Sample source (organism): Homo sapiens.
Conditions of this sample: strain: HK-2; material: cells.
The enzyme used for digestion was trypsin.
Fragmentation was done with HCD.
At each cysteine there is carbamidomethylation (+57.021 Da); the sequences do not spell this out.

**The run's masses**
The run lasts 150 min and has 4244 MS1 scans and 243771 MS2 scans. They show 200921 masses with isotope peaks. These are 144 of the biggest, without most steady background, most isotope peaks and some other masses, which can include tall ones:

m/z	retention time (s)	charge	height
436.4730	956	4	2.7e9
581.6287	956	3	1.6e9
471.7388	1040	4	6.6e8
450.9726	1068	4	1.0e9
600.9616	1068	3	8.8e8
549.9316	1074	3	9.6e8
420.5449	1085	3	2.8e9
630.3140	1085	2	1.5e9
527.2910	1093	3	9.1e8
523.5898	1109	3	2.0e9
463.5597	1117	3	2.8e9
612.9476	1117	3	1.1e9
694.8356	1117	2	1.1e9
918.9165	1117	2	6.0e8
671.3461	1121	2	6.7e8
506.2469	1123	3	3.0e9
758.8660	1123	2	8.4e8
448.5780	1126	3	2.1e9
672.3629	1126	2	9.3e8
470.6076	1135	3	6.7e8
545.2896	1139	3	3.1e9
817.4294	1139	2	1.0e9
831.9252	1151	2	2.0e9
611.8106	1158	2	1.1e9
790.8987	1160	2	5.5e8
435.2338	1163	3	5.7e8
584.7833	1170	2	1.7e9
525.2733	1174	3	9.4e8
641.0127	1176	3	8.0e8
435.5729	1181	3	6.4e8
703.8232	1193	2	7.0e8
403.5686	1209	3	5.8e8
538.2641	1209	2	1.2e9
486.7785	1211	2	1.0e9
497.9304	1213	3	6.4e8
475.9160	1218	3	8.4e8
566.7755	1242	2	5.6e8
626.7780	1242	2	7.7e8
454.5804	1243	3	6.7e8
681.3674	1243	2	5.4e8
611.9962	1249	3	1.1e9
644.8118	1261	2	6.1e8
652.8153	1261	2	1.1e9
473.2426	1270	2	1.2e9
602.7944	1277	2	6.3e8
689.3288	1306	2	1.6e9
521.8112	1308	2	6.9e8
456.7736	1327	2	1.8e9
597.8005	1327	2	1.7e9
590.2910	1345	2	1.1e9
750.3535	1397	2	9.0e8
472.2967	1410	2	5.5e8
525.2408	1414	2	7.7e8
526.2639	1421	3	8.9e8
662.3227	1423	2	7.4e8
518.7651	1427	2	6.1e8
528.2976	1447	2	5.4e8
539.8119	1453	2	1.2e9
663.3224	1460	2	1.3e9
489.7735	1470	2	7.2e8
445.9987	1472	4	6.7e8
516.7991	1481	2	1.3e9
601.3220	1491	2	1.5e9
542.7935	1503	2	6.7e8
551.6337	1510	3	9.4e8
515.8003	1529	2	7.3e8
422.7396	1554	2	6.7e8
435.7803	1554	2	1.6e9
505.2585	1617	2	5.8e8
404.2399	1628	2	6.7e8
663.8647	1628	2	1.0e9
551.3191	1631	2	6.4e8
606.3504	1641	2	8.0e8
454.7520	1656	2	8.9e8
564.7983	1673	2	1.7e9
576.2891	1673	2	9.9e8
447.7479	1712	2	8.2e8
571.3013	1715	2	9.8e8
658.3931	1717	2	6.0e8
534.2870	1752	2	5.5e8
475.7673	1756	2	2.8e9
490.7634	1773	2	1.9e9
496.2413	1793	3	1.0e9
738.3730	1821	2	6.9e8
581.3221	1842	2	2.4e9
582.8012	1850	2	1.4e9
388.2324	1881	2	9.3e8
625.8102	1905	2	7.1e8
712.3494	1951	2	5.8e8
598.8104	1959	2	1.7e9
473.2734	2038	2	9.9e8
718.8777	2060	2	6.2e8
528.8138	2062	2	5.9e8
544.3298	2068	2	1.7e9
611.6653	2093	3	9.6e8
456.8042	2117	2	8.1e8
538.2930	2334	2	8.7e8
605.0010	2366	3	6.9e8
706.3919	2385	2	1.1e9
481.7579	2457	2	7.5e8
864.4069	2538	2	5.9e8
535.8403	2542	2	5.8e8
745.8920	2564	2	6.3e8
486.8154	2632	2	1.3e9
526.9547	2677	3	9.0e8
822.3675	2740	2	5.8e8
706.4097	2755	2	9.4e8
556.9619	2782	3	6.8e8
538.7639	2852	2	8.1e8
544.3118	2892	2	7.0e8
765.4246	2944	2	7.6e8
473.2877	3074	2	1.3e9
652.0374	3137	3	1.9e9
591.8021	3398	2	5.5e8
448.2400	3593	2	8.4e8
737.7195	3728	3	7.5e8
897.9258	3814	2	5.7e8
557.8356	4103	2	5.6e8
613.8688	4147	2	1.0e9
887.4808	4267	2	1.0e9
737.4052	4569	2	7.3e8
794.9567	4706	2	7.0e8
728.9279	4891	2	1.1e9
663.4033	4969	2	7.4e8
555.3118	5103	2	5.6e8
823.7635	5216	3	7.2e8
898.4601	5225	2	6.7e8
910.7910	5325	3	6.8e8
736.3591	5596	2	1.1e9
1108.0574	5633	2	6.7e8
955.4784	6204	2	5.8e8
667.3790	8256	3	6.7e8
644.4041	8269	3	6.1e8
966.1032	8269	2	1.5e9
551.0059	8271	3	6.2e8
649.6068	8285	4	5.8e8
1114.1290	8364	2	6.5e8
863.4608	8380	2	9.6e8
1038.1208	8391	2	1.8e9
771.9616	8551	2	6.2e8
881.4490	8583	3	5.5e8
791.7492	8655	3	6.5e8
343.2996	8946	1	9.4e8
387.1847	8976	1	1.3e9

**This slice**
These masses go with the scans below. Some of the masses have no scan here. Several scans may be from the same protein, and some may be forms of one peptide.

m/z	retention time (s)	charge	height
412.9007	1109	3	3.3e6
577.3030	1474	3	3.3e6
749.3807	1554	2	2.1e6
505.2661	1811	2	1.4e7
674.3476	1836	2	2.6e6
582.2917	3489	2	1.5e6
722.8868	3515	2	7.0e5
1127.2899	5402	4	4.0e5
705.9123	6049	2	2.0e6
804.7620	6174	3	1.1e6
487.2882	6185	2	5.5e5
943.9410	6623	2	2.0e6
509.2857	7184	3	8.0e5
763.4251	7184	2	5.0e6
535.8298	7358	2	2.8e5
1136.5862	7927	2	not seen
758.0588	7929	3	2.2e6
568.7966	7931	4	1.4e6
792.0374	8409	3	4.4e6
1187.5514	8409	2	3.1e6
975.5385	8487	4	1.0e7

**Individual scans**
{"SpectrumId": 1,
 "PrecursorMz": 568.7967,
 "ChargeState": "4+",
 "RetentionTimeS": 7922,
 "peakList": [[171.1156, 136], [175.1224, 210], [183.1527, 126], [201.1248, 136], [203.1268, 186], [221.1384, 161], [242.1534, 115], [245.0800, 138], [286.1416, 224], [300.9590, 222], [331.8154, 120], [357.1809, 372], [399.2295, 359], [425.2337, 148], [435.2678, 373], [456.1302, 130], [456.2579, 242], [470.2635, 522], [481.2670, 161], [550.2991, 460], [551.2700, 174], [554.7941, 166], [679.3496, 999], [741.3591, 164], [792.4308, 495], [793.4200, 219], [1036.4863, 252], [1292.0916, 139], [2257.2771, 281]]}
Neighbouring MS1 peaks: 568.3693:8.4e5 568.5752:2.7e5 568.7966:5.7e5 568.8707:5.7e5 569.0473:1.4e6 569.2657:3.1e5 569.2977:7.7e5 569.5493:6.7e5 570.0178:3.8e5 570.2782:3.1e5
Peak labels: 175.1224 [y1 +R]; 435.2678 [y3 +FL]; 550.2991 [y4 +D]; 679.3496 [y5 +E]; 792.4308 [y6 +I]; 1036.4863 [y8 +DE]; 242.1534 [b4++]; 481.2670 [b8++]; 554.7941 [b9++ +F]; 201.1248 [IS internal]; 245.0800 [DE internal]
Interpretation: KKPEISFMFQDEIEDFLR
Estimated confidence: 99%
Protein: E3 UFM1-protein ligase 1 (UFL1, O94874)

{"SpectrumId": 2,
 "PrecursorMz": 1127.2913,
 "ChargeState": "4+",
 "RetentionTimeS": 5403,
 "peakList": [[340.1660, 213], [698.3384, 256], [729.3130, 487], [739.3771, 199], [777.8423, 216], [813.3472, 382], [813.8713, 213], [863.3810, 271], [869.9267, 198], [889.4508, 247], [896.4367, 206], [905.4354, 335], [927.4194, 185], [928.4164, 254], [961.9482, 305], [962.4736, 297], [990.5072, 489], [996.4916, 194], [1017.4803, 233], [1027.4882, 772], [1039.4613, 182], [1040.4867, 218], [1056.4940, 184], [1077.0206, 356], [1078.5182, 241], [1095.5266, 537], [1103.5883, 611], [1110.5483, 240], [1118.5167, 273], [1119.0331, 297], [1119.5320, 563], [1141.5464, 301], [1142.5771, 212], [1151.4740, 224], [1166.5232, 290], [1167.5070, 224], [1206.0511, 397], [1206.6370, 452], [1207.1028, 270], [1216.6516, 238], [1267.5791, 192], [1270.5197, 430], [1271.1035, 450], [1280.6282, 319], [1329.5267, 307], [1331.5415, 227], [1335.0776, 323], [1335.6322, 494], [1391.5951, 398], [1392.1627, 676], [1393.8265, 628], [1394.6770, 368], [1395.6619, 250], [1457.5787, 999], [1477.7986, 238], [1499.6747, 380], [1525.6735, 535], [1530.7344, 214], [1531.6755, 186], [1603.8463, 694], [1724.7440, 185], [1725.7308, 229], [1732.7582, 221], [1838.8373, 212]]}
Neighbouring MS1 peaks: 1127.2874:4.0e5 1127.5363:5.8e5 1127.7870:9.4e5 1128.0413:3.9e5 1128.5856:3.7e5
Peak labels: 1530.7344 [y12]; 869.9267 [y14++ +HA]; 905.4354 [y15++ +A]; 1027.4882 [y17++ +MI]; 1077.0206 [y18++ +V]; 1141.5464 [y19++ +E]; 1329.5267 [b12]; 1457.5787 [b13 +Q]; 729.3130 [b13++]; 813.3472 [b15++ +PA]; 1724.7440 [b16 +V]; 896.4367 [y15-H2O++]; 1039.4613 [b19-H2O++]; 1725.7308 [b31-NH3++]
Interpretation: ADSQEPSHFDSQQPAVLEEEEVMIAHAHPQEVYNEYVPR
Estimated confidence: 90%
Protein: Zinc transporter ZIP6 (SLC39A6, Q13433)

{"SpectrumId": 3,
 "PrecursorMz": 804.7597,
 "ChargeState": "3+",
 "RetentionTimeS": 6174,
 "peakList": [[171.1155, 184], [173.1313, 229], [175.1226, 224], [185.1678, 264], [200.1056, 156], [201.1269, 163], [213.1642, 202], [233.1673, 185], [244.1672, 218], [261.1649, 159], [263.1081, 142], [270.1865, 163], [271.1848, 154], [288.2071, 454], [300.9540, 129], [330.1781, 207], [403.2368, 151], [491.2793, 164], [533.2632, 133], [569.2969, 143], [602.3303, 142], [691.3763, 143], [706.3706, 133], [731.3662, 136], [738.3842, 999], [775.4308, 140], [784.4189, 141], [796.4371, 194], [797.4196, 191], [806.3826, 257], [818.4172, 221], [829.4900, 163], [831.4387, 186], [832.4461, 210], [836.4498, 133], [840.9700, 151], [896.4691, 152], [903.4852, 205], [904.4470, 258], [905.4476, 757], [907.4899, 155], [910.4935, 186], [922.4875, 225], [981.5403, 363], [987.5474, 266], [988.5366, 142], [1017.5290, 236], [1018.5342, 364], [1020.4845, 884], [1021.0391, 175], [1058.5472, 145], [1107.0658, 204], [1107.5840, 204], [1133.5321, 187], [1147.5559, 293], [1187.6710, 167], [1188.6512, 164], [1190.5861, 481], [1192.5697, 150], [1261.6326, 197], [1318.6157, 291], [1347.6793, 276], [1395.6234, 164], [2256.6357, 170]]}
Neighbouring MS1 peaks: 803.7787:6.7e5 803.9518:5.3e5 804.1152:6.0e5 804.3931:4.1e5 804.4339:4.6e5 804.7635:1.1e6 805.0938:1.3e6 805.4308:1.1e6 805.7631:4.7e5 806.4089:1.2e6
Peak labels: 175.1226 [y1 +R]; 288.2071 [y2 +L]; 403.2368 [y3 +D]; 602.3303 [y5 +QA]; 731.3662 [y6 +E]; 818.4172 [y7 +S]; 905.4476 [y8 +S]; 1020.4845 [y9 +D]; 1133.5321 [y10 +L]; 1190.5861 [y11 +G]; 1261.6326 [y12 +A]; 1318.6157 [y13 +G]; 922.4875 [y18++]; 1107.0658 [y21++ +LQQ]; 738.3842 [y21+++]; 200.1056 [b2 +AQ]; 569.2969 [b5 +LQQ]; 797.4196 [b7 +VE]; 910.4935 [b8 +L]; 981.5403 [b9 +A]
Interpretation: AQLQQVELALGAGLDSSEQADLR
Estimated confidence: 98%
Protein: Zinc finger CCCH-type with G patch domain-containing protein (ZGPAT, Q8N5A5)

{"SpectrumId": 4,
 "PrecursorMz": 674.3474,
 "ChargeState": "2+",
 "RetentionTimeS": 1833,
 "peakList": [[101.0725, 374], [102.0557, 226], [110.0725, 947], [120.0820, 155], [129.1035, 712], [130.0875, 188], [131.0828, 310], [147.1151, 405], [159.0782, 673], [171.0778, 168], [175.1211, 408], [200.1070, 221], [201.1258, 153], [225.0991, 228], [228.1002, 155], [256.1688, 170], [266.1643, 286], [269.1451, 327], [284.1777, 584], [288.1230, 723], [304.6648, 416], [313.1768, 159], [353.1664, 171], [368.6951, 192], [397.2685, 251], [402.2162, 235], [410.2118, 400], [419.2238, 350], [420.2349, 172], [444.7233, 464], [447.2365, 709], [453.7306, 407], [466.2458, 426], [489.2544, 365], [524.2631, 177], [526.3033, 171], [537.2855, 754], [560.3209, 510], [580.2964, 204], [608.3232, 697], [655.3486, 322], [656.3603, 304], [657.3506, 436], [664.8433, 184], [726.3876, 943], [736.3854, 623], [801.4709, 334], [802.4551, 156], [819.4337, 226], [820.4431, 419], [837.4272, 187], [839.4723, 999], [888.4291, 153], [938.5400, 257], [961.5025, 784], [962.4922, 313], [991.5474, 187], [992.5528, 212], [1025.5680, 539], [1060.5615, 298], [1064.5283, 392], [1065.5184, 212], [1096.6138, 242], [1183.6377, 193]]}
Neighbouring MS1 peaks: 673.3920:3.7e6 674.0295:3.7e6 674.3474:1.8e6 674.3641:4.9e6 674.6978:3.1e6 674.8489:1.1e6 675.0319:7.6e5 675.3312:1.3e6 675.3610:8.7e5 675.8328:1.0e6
Peak labels: 175.1211 [y1 +R]; 447.2365 [y4 +GSQ]; 560.3209 [y5 +L]; 801.4709 [y7 +QL]; 961.5025 [y8 +C]; 1060.5615 [y9 +V]; 159.0782 [b2 +SA]; 288.1230 [b3 +E]; 131.0828 [a2]; 101.0725 [Imm-Q]; 102.0557 [Imm-E]
Interpretation: SAEVCQLLGSQR
Estimated confidence: 99%
Protein: Protein HEG homolog 1 (HEG1, Q9ULI3)

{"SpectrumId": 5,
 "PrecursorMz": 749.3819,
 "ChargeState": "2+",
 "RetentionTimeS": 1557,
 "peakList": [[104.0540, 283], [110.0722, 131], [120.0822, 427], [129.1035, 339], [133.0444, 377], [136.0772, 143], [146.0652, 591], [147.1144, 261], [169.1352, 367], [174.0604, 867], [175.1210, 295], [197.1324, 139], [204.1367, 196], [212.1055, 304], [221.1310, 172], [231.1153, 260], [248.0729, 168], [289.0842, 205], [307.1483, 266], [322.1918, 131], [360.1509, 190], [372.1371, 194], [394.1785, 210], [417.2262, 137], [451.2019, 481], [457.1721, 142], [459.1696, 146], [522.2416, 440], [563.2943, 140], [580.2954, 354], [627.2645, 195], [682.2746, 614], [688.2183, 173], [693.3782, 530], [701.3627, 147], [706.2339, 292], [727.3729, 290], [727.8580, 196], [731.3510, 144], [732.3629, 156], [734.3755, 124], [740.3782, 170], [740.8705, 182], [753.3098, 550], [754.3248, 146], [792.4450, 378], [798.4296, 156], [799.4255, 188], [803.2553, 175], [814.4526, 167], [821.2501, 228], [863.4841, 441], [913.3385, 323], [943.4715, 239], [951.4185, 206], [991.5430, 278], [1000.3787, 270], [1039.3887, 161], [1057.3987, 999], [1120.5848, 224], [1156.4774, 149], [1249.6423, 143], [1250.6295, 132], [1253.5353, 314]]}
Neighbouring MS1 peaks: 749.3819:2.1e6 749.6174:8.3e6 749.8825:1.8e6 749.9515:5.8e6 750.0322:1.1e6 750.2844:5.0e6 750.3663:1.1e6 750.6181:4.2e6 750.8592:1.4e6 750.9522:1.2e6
Peak labels: 175.1210 [y1 +R]; 417.2262 [y3 +NQ]; 580.2954 [y4 +Y]; 693.3782 [y5 +L]; 792.4450 [y6 +V]; 863.4841 [y7 +A]; 991.5430 [y8 +Q]; 1120.5848 [y9 +E]; 1249.6423 [y10 +E]; 231.1153 [b2-H2O]; 221.1310 [a2]; 740.3782 [p-H2O++]; 740.8705 [p-NH3++]; 120.0822 [Imm-F]; 136.0772 [Imm-Y]
Interpretation: FTEEQAVLYNQR
Estimated confidence: 99%
Protein: Signal recognition particle subunit SRP68 (SRP68, Q9UHB9)

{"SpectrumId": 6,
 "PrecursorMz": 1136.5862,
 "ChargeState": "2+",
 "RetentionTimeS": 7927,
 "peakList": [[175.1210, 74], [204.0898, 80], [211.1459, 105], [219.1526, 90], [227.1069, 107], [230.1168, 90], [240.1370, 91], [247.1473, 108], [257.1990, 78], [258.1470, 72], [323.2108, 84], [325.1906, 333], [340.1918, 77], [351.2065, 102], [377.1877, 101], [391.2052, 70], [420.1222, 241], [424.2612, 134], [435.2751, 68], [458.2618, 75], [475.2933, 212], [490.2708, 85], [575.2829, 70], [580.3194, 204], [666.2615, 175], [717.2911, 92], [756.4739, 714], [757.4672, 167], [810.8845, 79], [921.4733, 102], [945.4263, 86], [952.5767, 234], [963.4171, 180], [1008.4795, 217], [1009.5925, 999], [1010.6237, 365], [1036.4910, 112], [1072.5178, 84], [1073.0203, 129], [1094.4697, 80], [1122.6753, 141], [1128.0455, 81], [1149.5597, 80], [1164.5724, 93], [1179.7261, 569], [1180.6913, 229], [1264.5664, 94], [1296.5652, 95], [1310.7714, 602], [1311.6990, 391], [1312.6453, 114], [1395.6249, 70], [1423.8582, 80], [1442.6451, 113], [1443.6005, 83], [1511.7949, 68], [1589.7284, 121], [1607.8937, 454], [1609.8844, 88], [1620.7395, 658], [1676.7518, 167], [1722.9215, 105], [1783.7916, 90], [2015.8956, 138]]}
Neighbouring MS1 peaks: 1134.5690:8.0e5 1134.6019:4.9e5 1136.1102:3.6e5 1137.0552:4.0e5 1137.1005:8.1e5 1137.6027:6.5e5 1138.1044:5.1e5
Same neutral mass as scan 1, in a different charge state and at about the same time. Shared peaks include scan 1's y1, y3 and y8.
Peak labels: 175.1210 [y1 +R]; 435.2751 [y3 +FL]; 921.4733 [y7]; 1036.4910 [y8 +D]; 1164.5724 [y9 +Q]; 1442.6451 [y11 +MF]; 1589.7284 [y12 +F]; 1676.7518 [y13 +S]; 1008.4795 [y16++ +PEI]; 1072.5178 [y17++ +K]; 257.1990 [b2 +KK]; 1128.0455 [p-NH3++]; 1073.0203 [y17++ isotope]
Interpretation: KKPEISFMFQDEIEDFLR
Estimated confidence: 90%
Protein: E3 UFM1-protein ligase 1 (UFL1, O94874)

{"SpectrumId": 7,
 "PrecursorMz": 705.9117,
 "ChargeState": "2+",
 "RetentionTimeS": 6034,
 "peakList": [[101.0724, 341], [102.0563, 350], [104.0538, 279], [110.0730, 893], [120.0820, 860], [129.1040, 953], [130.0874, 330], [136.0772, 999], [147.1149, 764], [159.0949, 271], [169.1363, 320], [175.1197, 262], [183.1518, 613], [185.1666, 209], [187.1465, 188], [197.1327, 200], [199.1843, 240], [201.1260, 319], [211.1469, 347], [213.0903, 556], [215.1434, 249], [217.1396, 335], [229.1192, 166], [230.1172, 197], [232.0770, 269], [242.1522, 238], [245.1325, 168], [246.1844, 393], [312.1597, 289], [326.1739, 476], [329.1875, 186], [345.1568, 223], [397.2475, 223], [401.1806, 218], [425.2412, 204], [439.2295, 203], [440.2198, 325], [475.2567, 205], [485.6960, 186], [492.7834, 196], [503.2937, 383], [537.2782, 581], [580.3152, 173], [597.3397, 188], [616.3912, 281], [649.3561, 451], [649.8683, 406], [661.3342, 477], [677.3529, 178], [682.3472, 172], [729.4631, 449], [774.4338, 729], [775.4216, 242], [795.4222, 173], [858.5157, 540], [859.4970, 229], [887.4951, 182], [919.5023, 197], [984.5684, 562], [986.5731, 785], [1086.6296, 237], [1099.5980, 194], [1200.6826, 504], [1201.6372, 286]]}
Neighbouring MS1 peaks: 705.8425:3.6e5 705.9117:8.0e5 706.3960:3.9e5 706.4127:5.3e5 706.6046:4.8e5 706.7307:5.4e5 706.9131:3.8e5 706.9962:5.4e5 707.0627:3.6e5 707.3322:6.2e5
Peak labels: 175.1197 [y1 +R]; 503.2937 [y4 +TQV]; 729.4631 [y6 +LI]; 858.5157 [y7 +E]; 986.5731 [y8 +Q]; 649.3561 [y11++ +PDV]; 211.1469 [b2 +LP]; 326.1739 [b3 +D]; 425.2412 [b4 +V]; 682.3472 [b6 +QE]; 795.4222 [b7 +L]; 183.1518 [a2]; 397.2475 [a4]; 101.0724 [Imm-Q]; 102.0563 [Imm-E]
Interpretation: LPDVQELITQVR
Estimated confidence: 99%
Protein: Signal recognition particle subunit SRP68 (SRP68, Q9UHB9)

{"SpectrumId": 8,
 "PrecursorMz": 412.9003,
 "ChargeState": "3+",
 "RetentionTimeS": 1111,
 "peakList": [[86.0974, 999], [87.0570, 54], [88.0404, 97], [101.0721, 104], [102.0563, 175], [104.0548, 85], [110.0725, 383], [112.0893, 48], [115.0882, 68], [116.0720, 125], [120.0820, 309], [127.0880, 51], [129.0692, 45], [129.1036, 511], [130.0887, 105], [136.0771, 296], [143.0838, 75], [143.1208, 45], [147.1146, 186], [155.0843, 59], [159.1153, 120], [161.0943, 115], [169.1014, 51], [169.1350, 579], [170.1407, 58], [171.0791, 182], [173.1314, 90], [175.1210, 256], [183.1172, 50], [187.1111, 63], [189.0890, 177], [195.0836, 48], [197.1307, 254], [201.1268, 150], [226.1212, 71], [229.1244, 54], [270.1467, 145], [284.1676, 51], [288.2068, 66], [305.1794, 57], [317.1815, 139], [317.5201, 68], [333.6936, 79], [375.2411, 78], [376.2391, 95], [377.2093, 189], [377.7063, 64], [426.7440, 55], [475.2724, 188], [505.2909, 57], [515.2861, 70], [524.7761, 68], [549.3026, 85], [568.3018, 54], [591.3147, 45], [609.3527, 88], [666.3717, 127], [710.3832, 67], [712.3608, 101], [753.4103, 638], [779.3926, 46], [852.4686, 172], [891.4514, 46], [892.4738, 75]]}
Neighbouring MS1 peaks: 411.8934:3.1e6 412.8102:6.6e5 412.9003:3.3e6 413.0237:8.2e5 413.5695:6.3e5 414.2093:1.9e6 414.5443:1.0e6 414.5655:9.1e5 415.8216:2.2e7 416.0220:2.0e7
Peak labels: 175.1210 [y1 +R]; 288.2068 [y2 +L]; 609.3527 [y5 +PSH]; 305.1794 [y5++]; 666.3717 [y6 +G]; 333.6936 [y6++]; 753.4103 [y7 +S]; 377.2093 [y7++]; 852.4686 [y8 +V]; 426.7440 [y8++]; 475.2724 [y9++ +P]; 317.1815 [y9+++]; 189.0890 [b2 +ST]; 171.0791 [b2-H2O]; 270.1467 [b3-H2O]; 161.0943 [a2]; 127.0880 [GP-CO internal]; 155.0843 [GP internal]; 159.1153 [VS-CO internal]; 169.1350 [VP-CO internal]; 173.1314 [TV-CO internal]; 187.1111 [VS internal]; 197.1307 [VP internal]; 201.1268 [TV internal]; 86.0974 [Imm-L/I]; 110.0725 [Imm-H]; 112.0893 [Imm-R-NH3]; 170.1407 [VP-CO internal isotope]
Interpretation: STVPVSGPSHLR
Estimated confidence: 99%
Protein: Putative hydrolase DDAH2 (DDAH2, O95865)

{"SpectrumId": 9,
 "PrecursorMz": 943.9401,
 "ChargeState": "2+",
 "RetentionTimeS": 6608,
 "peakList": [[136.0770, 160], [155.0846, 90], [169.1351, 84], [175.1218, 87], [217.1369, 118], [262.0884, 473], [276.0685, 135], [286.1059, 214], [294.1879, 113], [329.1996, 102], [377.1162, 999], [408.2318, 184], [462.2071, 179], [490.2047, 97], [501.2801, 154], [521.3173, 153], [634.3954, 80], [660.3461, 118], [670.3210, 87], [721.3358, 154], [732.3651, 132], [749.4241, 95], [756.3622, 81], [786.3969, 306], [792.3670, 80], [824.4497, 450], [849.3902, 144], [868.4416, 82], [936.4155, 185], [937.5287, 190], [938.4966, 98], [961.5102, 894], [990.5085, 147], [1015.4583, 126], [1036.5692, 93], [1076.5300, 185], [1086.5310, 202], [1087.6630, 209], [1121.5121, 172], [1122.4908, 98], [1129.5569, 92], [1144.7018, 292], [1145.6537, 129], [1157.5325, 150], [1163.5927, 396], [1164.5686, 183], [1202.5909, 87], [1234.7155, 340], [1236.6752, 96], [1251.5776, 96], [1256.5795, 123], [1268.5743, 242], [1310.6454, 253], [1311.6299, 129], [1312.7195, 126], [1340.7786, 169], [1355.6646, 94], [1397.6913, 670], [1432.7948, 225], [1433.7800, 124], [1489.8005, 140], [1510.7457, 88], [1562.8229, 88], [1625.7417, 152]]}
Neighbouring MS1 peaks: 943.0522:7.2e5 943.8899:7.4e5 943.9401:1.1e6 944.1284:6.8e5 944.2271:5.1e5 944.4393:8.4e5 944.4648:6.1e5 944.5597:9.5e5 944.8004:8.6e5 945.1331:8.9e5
Peak labels: 294.1879 [y2 +FK]; 408.2318 [y3 +N]; 521.3173 [y4 +L]; 634.3954 [y5 +L]; 749.4241 [y6 +D]; 961.5102 [y8 +PD]; 1076.5300 [y9 +D]; 1163.5927 [y10 +S]; 1310.6454 [y11 +F]; 1397.6913 [y12 +S]; 1510.7457 [y13 +I]; 1625.7417 [y14 +D]; 262.0884 [b2 +TC]; 377.1162 [b3 +D]; 490.2047 [b4 +I]; 462.2071 [a4]
Interpretation: TCDISFSDPDDLLNFK
Estimated confidence: 99%
Protein: NEDD8-conjugating enzyme Ubc12 (UBE2M, P61081)

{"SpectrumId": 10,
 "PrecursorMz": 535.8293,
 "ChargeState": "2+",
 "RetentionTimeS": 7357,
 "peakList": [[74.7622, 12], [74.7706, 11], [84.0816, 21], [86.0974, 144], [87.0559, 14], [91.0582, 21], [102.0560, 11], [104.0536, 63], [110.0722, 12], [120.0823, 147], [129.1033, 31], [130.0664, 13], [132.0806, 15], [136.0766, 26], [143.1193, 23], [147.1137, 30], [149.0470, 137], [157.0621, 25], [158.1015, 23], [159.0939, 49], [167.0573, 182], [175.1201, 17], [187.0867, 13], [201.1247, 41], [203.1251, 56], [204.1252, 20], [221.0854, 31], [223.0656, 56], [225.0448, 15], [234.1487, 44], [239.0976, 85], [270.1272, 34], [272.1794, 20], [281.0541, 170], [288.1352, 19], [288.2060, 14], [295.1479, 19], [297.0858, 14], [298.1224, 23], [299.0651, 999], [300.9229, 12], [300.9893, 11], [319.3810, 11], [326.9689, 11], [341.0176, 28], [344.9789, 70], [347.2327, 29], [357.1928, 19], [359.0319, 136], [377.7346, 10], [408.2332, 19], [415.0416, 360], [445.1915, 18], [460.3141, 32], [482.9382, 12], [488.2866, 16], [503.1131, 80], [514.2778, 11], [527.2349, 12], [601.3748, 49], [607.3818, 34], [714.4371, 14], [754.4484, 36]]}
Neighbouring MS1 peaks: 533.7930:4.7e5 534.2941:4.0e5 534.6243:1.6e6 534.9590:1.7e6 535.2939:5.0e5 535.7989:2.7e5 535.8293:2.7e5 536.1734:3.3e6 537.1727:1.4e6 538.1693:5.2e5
Peak labels: 175.1201 [y1 +R]; 288.2060 [y2 +L]; 488.2866 [y4 +AE]; 601.3748 [y5 +L]; 714.4371 [y6 +I]; 357.1928 [b3 +GIW]; 143.1193 [a2]; 86.0974 [Imm-L/I]; 102.0560 [Imm-E]; 159.0939 [Imm-W]
Interpretation: GIWILAELR
Estimated confidence: 55%
Protein: AP-2 complex subunit beta (AP2B1, P63010), if the peptide is right

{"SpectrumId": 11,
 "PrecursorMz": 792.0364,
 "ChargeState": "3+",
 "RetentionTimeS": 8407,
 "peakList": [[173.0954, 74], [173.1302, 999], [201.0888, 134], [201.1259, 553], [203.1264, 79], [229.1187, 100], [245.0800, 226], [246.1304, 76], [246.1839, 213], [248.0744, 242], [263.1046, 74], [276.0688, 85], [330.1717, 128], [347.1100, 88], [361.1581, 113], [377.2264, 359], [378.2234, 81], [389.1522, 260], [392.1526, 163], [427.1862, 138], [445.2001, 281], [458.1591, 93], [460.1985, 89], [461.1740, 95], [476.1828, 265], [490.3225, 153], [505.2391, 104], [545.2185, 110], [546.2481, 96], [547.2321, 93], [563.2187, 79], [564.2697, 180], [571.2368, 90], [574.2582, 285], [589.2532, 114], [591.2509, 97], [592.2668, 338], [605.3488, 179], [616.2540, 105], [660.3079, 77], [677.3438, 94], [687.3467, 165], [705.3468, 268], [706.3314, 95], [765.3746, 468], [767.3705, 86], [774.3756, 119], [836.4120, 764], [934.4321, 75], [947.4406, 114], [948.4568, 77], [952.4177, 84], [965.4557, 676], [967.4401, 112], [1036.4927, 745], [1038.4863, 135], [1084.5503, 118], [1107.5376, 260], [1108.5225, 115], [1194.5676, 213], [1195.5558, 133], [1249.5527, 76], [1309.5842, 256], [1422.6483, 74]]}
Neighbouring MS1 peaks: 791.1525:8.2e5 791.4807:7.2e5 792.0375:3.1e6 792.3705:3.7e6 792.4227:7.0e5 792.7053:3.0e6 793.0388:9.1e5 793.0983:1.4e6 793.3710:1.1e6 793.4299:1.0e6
Peak labels: 246.1839 [y2 +VK]; 377.2264 [y3 +M]; 605.3488 [y5 +DI]; 765.3746 [y6 +C]; 836.4120 [y7 +A]; 965.4557 [y8 +E]; 1036.4927 [y9 +A]; 1107.5376 [y10 +A]; 1194.5676 [y11 +S]; 1309.5842 [y12 +D]; 201.1259 [b2 +SI]; 330.1717 [b3 +E]; 445.2001 [b4 +D]; 592.2668 [b5 +F]; 705.3468 [b6 +I]; 952.4177 [b8 +SC]; 947.4406 [y8-H2O]; 427.1862 [b4-H2O]; 574.2582 [b5-H2O]; 687.3467 [b6-H2O]; 774.3756 [b7-H2O]; 1249.5527 [b11-H2O]; 173.1302 [a2]; 564.2697 [a5]; 173.0954 [AE-CO internal]; 201.0888 [AE internal]; 245.0800 [ED internal]; 248.0744 [SC internal]; 263.1046 [DF internal]; 276.0688 [CD internal]; 361.1581 [ISC internal]; 389.1522 [CLD internal]; 392.1526 [EDF internal]; 505.2391 [IEDF internal]
Interpretation: SIEDFISCLDSAAEACDIMVK
Estimated confidence: 99%
Protein: E3 UFM1-protein ligase 1 (UFL1, O94874)

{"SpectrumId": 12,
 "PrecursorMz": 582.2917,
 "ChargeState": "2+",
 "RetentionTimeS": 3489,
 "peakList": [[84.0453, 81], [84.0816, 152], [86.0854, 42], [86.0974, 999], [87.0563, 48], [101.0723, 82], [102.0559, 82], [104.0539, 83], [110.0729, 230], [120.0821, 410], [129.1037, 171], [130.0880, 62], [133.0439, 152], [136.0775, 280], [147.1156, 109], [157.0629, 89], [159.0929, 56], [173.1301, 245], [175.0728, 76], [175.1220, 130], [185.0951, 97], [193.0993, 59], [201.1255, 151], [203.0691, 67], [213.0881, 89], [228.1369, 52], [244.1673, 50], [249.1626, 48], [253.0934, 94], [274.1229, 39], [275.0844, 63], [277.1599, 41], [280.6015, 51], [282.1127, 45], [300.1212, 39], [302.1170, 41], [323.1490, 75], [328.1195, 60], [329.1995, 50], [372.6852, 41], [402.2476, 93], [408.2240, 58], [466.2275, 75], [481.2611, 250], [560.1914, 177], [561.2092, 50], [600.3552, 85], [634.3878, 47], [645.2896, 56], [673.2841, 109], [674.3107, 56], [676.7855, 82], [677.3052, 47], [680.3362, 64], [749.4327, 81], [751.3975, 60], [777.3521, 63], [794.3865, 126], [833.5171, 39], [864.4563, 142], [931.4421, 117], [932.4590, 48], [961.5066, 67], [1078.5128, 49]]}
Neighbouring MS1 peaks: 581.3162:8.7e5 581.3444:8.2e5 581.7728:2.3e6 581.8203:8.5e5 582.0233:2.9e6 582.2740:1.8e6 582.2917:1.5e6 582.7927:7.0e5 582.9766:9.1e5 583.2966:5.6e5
Compared with scan 9, the neutral mass is about 723.30 Da lighter. Shared peaks include that scan's y3, y5, y6 and y8.
Peak labels: 147.1156 [y1 +K]; 408.2240 [y3 +NF]; 634.3878 [y5 +LL]; 749.4327 [y6 +D]; 864.4563 [y7 +D]; 961.5066 [y8 +P]; 481.2611 [y8++]; 203.0691 [b2 +SD]; 300.1212 [b3 +P]; 129.1037 [y1-H2O]; 130.0880 [y1-NH3]; 277.1599 [y2-NH3]; 282.1127 [b3-H2O]; 175.0728 [a2]; 328.1195 [DPD internal]; 84.0816 [Imm-K-NH3]; 86.0974 [Imm-L/I]; 87.0563 [Imm-N]; 120.0821 [Imm-F]
Interpretation: SDPDDLLNFK
Estimated confidence: 99%
Protein: NEDD8-conjugating enzyme Ubc12 (UBE2M, P61081)

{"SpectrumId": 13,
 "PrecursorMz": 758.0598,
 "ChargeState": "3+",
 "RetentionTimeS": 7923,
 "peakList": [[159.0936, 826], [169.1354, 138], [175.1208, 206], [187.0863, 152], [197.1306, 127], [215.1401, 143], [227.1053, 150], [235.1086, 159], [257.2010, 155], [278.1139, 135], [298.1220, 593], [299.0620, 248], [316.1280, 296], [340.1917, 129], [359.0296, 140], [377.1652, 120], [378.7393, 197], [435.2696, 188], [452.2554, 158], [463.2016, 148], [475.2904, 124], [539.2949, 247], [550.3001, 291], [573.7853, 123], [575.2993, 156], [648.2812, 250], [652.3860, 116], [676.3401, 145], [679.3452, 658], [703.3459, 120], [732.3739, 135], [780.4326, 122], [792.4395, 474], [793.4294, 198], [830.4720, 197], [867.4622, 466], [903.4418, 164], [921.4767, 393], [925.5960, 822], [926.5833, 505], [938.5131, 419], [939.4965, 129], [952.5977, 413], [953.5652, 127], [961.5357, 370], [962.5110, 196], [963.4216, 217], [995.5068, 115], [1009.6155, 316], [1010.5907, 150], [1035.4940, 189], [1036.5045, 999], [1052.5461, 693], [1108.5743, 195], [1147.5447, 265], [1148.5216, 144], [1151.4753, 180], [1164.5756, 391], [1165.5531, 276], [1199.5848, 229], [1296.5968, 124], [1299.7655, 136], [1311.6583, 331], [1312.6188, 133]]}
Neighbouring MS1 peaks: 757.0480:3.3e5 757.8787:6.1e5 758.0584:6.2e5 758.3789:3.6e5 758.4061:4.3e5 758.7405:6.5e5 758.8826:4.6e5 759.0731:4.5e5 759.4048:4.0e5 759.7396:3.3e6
The same neutral mass as scan 1, in a different charge state and at about the same time. Shared peaks include that scan's y1, y3, y4, y5, y6 and y8.
Peak labels: 175.1208 [y1 +R]; 435.2696 [y3 +FL]; 550.3001 [y4 +D]; 679.3452 [y5 +E]; 792.4395 [y6 +I]; 921.4767 [y7 +E]; 1036.5045 [y8 +D]; 1164.5756 [y9 +Q]; 1311.6583 [y10 +F]; 257.2010 [b2 +KK]; 830.4720 [b7]; 961.5357 [b8 +M]; 1108.5743 [b9 +F]; 676.3401 [b11++ +QD]; 903.4418 [y7-H2O]; 1147.5447 [y9-NH3]; 573.7853 [y9-H2O++]; 340.1917 [PEI internal]
Interpretation: KKPEISFMFQDEIEDFLR
Estimated confidence: 99%
Protein: E3 UFM1-protein ligase 1 (UFL1, O94874)

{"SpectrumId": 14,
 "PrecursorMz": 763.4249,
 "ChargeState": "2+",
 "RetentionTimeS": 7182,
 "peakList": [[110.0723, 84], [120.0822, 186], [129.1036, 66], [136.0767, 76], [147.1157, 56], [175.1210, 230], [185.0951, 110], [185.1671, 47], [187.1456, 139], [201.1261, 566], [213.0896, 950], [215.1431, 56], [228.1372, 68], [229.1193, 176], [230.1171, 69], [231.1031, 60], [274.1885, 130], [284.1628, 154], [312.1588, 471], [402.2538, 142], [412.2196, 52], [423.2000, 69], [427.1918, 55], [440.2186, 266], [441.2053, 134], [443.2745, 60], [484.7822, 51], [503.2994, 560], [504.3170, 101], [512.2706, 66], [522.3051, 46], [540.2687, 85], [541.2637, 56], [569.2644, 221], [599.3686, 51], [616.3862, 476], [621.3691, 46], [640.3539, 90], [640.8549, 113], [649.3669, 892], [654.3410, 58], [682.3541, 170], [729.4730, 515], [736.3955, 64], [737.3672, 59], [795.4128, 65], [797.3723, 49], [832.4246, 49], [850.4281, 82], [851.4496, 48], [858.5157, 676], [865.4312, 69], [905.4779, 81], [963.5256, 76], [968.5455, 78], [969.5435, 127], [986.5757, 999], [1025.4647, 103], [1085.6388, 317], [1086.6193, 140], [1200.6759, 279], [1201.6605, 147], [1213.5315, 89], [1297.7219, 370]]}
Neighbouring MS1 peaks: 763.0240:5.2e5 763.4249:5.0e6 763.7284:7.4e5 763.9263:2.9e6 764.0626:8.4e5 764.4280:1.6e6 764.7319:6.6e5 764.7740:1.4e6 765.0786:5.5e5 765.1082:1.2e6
Against scan 7, the neutral mass is about 115.03 Da heavier. Shared peaks include scan 7's y1, y4, y6, y7, y8 and y11++. Shifted by that mass: that scan's b3 to 441.2053 (b4 here), b4 to 540.2687 (b5 here), b6 to 797.3723 (b7 here).
Peak labels: 175.1210 [y1 +R]; 274.1885 [y2 +V]; 402.2538 [y3 +Q]; 503.2994 [y4 +T]; 616.3862 [y5 +I]; 729.4730 [y6 +L]; 858.5157 [y7 +E]; 986.5757 [y8 +Q]; 1085.6388 [y9 +V]; 1200.6759 [y10 +D]; 1297.7219 [y11 +P]; 649.3669 [y11++]; 229.1193 [b2 +DL]; 441.2053 [b4 +PD]; 540.2687 [b5 +V]; 797.3723 [b7 +QE]; 599.3686 [y5-NH3]; 968.5455 [y8-H2O]; 969.5435 [y8-NH3]; 484.7822 [y8-H2O++]; 640.3539 [y11-H2O++]; 640.8549 [y11-NH3++]; 423.2000 [b4-H2O]; 201.1261 [a2]; 185.0951 [PD-CO internal]; 187.1456 [IT-CO internal]; 213.0896 [PD internal]; 215.1431 [IT internal]; 228.1372 [VQ internal]; 230.1171 [TQ internal]; 312.1588 [PDV internal]; 440.2186 [PDVQ internal]; 569.2644 [PDVQE internal]
Interpretation: DLPDVQELITQVR
Estimated confidence: 99%
Protein: Signal recognition particle subunit SRP68 (SRP68, Q9UHB9)

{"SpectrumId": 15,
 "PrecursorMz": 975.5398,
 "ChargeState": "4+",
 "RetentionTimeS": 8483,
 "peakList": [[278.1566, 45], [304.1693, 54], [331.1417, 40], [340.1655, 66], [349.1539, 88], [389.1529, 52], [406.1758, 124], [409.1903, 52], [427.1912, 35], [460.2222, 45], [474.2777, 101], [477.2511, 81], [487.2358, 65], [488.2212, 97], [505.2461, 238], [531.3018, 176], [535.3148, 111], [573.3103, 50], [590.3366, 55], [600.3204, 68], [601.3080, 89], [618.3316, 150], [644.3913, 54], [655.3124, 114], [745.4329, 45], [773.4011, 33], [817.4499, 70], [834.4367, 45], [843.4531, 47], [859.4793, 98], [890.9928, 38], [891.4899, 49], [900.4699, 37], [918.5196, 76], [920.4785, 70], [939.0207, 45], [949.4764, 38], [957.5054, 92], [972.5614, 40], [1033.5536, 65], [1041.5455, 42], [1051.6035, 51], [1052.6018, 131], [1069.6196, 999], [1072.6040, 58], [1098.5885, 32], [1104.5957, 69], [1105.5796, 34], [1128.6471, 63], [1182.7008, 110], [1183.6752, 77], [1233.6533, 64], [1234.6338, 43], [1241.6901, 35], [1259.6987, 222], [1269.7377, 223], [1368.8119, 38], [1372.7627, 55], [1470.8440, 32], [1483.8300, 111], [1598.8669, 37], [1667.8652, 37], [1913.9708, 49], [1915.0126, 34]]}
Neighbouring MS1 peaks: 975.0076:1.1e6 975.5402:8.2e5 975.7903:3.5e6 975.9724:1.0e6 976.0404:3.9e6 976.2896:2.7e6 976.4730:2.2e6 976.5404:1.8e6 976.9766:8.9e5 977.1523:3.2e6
Peak labels: 278.1566 [y2 +MK]; 474.2777 [y4 +PV]; 531.3018 [y5 +G]; 644.3913 [y6 +L]; 745.4329 [y7 +T]; 859.4793 [y8 +N]; 972.5614 [y9 +L]; 1069.6196 [y10 +P]; 535.3148 [y10++]; 1182.7008 [y11 +L]; 1269.7377 [y12 +S]; 1368.8119 [y13 +V]; 1483.8300 [y14 +D]; 349.1539 [b3 +NSF]; 406.1758 [b4 +G]; 505.2461 [b5 +V]; 618.3316 [b6 +I]; 939.0207 [b18++]; 1051.6035 [y10-H2O]; 1052.6018 [y10-NH3]; 331.1417 [b3-H2O]; 389.1529 [b4-NH3]; 487.2358 [b5-H2O]; 488.2212 [b5-NH3]; 600.3204 [b6-H2O]; 601.3080 [b6-NH3]; 477.2511 [a5]; 590.3366 [a6]; 304.1693 [FGV internal]; 340.1655 [PNQ internal]; 655.3124 [PNQSID internal]
Interpretation: NSFGVIPSTPLAIHTPLMPNQSIDVSLPLNTLGPVMK
Estimated confidence: 90%
Protein: AP-2 complex subunit beta (AP2B1, P63010)

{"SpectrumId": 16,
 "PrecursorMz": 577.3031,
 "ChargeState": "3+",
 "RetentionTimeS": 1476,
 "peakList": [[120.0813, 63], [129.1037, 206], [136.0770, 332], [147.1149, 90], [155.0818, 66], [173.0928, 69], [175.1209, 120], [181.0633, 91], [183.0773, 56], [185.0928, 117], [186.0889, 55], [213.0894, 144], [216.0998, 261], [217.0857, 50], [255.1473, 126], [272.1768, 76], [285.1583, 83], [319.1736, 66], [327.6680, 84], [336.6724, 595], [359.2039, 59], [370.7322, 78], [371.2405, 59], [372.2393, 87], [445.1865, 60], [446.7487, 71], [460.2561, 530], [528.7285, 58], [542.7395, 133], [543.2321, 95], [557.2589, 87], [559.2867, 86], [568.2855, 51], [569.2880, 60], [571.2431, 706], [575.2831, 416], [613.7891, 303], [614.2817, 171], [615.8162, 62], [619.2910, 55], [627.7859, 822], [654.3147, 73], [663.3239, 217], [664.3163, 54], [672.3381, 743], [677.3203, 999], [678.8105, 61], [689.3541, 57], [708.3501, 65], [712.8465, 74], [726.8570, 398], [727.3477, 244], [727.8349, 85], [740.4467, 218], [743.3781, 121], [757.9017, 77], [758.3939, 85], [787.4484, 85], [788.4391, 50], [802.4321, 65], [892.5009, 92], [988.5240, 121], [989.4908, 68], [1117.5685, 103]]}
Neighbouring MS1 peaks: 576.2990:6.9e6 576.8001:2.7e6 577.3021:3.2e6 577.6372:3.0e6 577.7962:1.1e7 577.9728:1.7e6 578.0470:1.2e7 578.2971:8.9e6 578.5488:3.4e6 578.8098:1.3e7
Peak labels: 147.1149 [y1 +K]; 689.3541 [y5]; 802.4321 [y6 +L]; 988.5240 [y8 +GE]; 1117.5685 [y9 +E]; 559.2867 [y9++]; 615.8162 [y10++ +L]; 708.3501 [y12++ +NA]; 757.9017 [y13++ +V]; 216.0998 [b2 +SQ]; 129.1037 [y1-H2O]; 672.3381 [y5-NH3]; 336.6724 [y5-NH3++]; 285.1583 [VNA internal]
Interpretation: SQVNALEGELEEQRK
Estimated confidence: 99%
Protein: Huntingtin-interacting protein 1-related protein (HIP1R, O75146)
Likely interfering peptide: SGYHQSASEHGLVVIAPDTSPR, 4+, precursor 577.80. Ions: 175.1209 [y1]; 272.1768 [y2]; 445.1865 [b4]; 460.2561 [y4]; 575.2831 [y5]; 743.3781 [y7]

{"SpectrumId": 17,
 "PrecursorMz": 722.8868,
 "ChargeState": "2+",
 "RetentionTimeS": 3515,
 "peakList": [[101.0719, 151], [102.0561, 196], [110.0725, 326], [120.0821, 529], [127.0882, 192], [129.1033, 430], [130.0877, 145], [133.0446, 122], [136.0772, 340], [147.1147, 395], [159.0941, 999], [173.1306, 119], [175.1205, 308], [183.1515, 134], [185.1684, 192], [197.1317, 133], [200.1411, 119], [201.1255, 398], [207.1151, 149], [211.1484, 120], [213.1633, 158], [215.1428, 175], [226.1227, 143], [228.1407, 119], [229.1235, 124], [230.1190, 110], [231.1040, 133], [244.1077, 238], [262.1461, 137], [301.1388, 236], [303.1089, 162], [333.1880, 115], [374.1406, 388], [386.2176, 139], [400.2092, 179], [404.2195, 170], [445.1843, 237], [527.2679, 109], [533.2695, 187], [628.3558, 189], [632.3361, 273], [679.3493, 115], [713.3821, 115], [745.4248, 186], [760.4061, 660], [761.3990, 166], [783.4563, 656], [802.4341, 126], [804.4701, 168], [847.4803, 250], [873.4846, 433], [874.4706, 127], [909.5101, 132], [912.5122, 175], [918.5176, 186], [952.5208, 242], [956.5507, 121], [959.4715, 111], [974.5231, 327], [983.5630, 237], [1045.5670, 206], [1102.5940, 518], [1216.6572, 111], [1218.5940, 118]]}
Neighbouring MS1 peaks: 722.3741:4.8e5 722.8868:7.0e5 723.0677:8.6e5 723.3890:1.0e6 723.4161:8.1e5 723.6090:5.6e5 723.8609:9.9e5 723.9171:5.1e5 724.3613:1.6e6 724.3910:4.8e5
Peak labels: 147.1147 [y1 +K]; 262.1461 [y2 +D]; 333.1880 [y3 +A]; 404.2195 [y4 +A]; 533.2695 [y5 +E]; 632.3361 [y6 +V]; 745.4248 [y7 +L]; 873.4846 [y8 +Q]; 974.5231 [y9 +T]; 1045.5670 [y10 +A]; 1102.5940 [y11 +G]; 400.2092 [b4]; 912.5122 [b9]; 130.0877 [y1-NH3]; 129.1033 [a2]; 230.1190 [GAT internal]; 101.0719 [Imm-Q]; 102.0561 [Imm-E]; 159.0941 [Imm-W]
Interpretation: VGWGATQLVEAADK
Estimated confidence: 99%
Protein: Huntingtin-interacting protein 1-related protein (HIP1R, O75146)

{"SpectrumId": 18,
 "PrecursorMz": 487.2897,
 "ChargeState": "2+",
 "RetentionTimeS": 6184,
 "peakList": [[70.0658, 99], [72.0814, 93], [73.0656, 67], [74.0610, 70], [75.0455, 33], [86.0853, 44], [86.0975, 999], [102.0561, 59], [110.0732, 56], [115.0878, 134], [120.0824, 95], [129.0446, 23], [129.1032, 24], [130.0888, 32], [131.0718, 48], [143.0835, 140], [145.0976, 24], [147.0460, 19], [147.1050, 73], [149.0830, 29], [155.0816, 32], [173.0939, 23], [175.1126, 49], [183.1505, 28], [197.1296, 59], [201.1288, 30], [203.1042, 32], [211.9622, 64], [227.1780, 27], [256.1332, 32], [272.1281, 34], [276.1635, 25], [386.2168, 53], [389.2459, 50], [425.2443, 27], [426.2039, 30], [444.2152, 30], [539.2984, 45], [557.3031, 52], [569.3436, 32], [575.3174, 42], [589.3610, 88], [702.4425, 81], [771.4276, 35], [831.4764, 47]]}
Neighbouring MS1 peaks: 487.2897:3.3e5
Peak labels: 276.1635 [y2 +EK]; 389.2459 [y3 +L]; 589.3610 [y5 +SL]; 702.4425 [y6 +L]; 831.4764 [y7 +E]; 143.0835 [b2 +AA]; 272.1281 [b3 +E]; 129.1032 [y1-H2O]; 130.0888 [y1-NH3]; 115.0878 [a2]; 227.1780 [LL internal]; 86.0975 [Imm-L/I]; 102.0561 [Imm-E]
Interpretation: AAELSLLEK
Estimated confidence: 95%
Protein: Eukaryotic translation elongation factor 1 epsilon-1 (EEF1E1, O43324)

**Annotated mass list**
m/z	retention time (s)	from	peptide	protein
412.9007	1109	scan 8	STVPVSGPSHLR	DDAH2
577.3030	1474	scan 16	SQVNALEGELEEQRK	HIP1R
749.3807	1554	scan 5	FTEEQAVLYNQR	SRP68
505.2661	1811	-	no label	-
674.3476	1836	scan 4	SAEVCQLLGSQR	HEG1
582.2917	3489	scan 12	SDPDDLLNFK	UBE2M
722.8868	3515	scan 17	VGWGATQLVEAADK	HIP1R
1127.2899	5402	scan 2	ADSQEPSHFDSQQPAVLEEEEVMIAHAHPQEVYNEYVPR	SLC39A6
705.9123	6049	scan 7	LPDVQELITQVR	SRP68
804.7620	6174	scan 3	AQLQQVELALGAGLDSSEQADLR	ZGPAT
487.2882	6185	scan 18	AAELSLLEK	EEF1E1
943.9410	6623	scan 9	TCDISFSDPDDLLNFK	UBE2M
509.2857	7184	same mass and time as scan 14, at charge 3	DLPDVQELITQVR	SRP68
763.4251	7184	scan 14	DLPDVQELITQVR	SRP68
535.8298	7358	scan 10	GIWILAELR (uncertain)	AP2B1, if the peptide is right
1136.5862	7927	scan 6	KKPEISFMFQDEIEDFLR	UFL1
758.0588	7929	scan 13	KKPEISFMFQDEIEDFLR	UFL1
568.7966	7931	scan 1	KKPEISFMFQDEIEDFLR	UFL1
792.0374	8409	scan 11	SIEDFISCLDSAAEACDIMVK	UFL1
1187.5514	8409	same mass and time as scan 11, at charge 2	SIEDFISCLDSAAEACDIMVK	UFL1
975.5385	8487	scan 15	NSFGVIPSTPLAIHTPLMPNQSIDVSLPLNTLGPVMK	AP2B1

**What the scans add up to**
- Scans 1, 6, 11 and 13: 2 peptides of E3 UFM1-protein ligase 1 (UFL1, O94874). These scans cover residues 470-487 and 634-654 of its 794 residues.
- Scans 5, 7 and 14: 3 peptides of Signal recognition particle subunit SRP68 (SRP68, Q9UHB9). These scans cover residues 225-236 and 509-521 of its 627 residues.
- Scans 9 and 12: 2 peptides of NEDD8-conjugating enzyme Ubc12 (UBE2M, P61081). These scans cover residues 46-61 of its 183 residues.
- Scans 16 and 17: 2 peptides of Huntingtin-interacting protein 1-related protein (HIP1R, O75146). These scans cover residues 386-400 and 879-892 of its 1068 residues.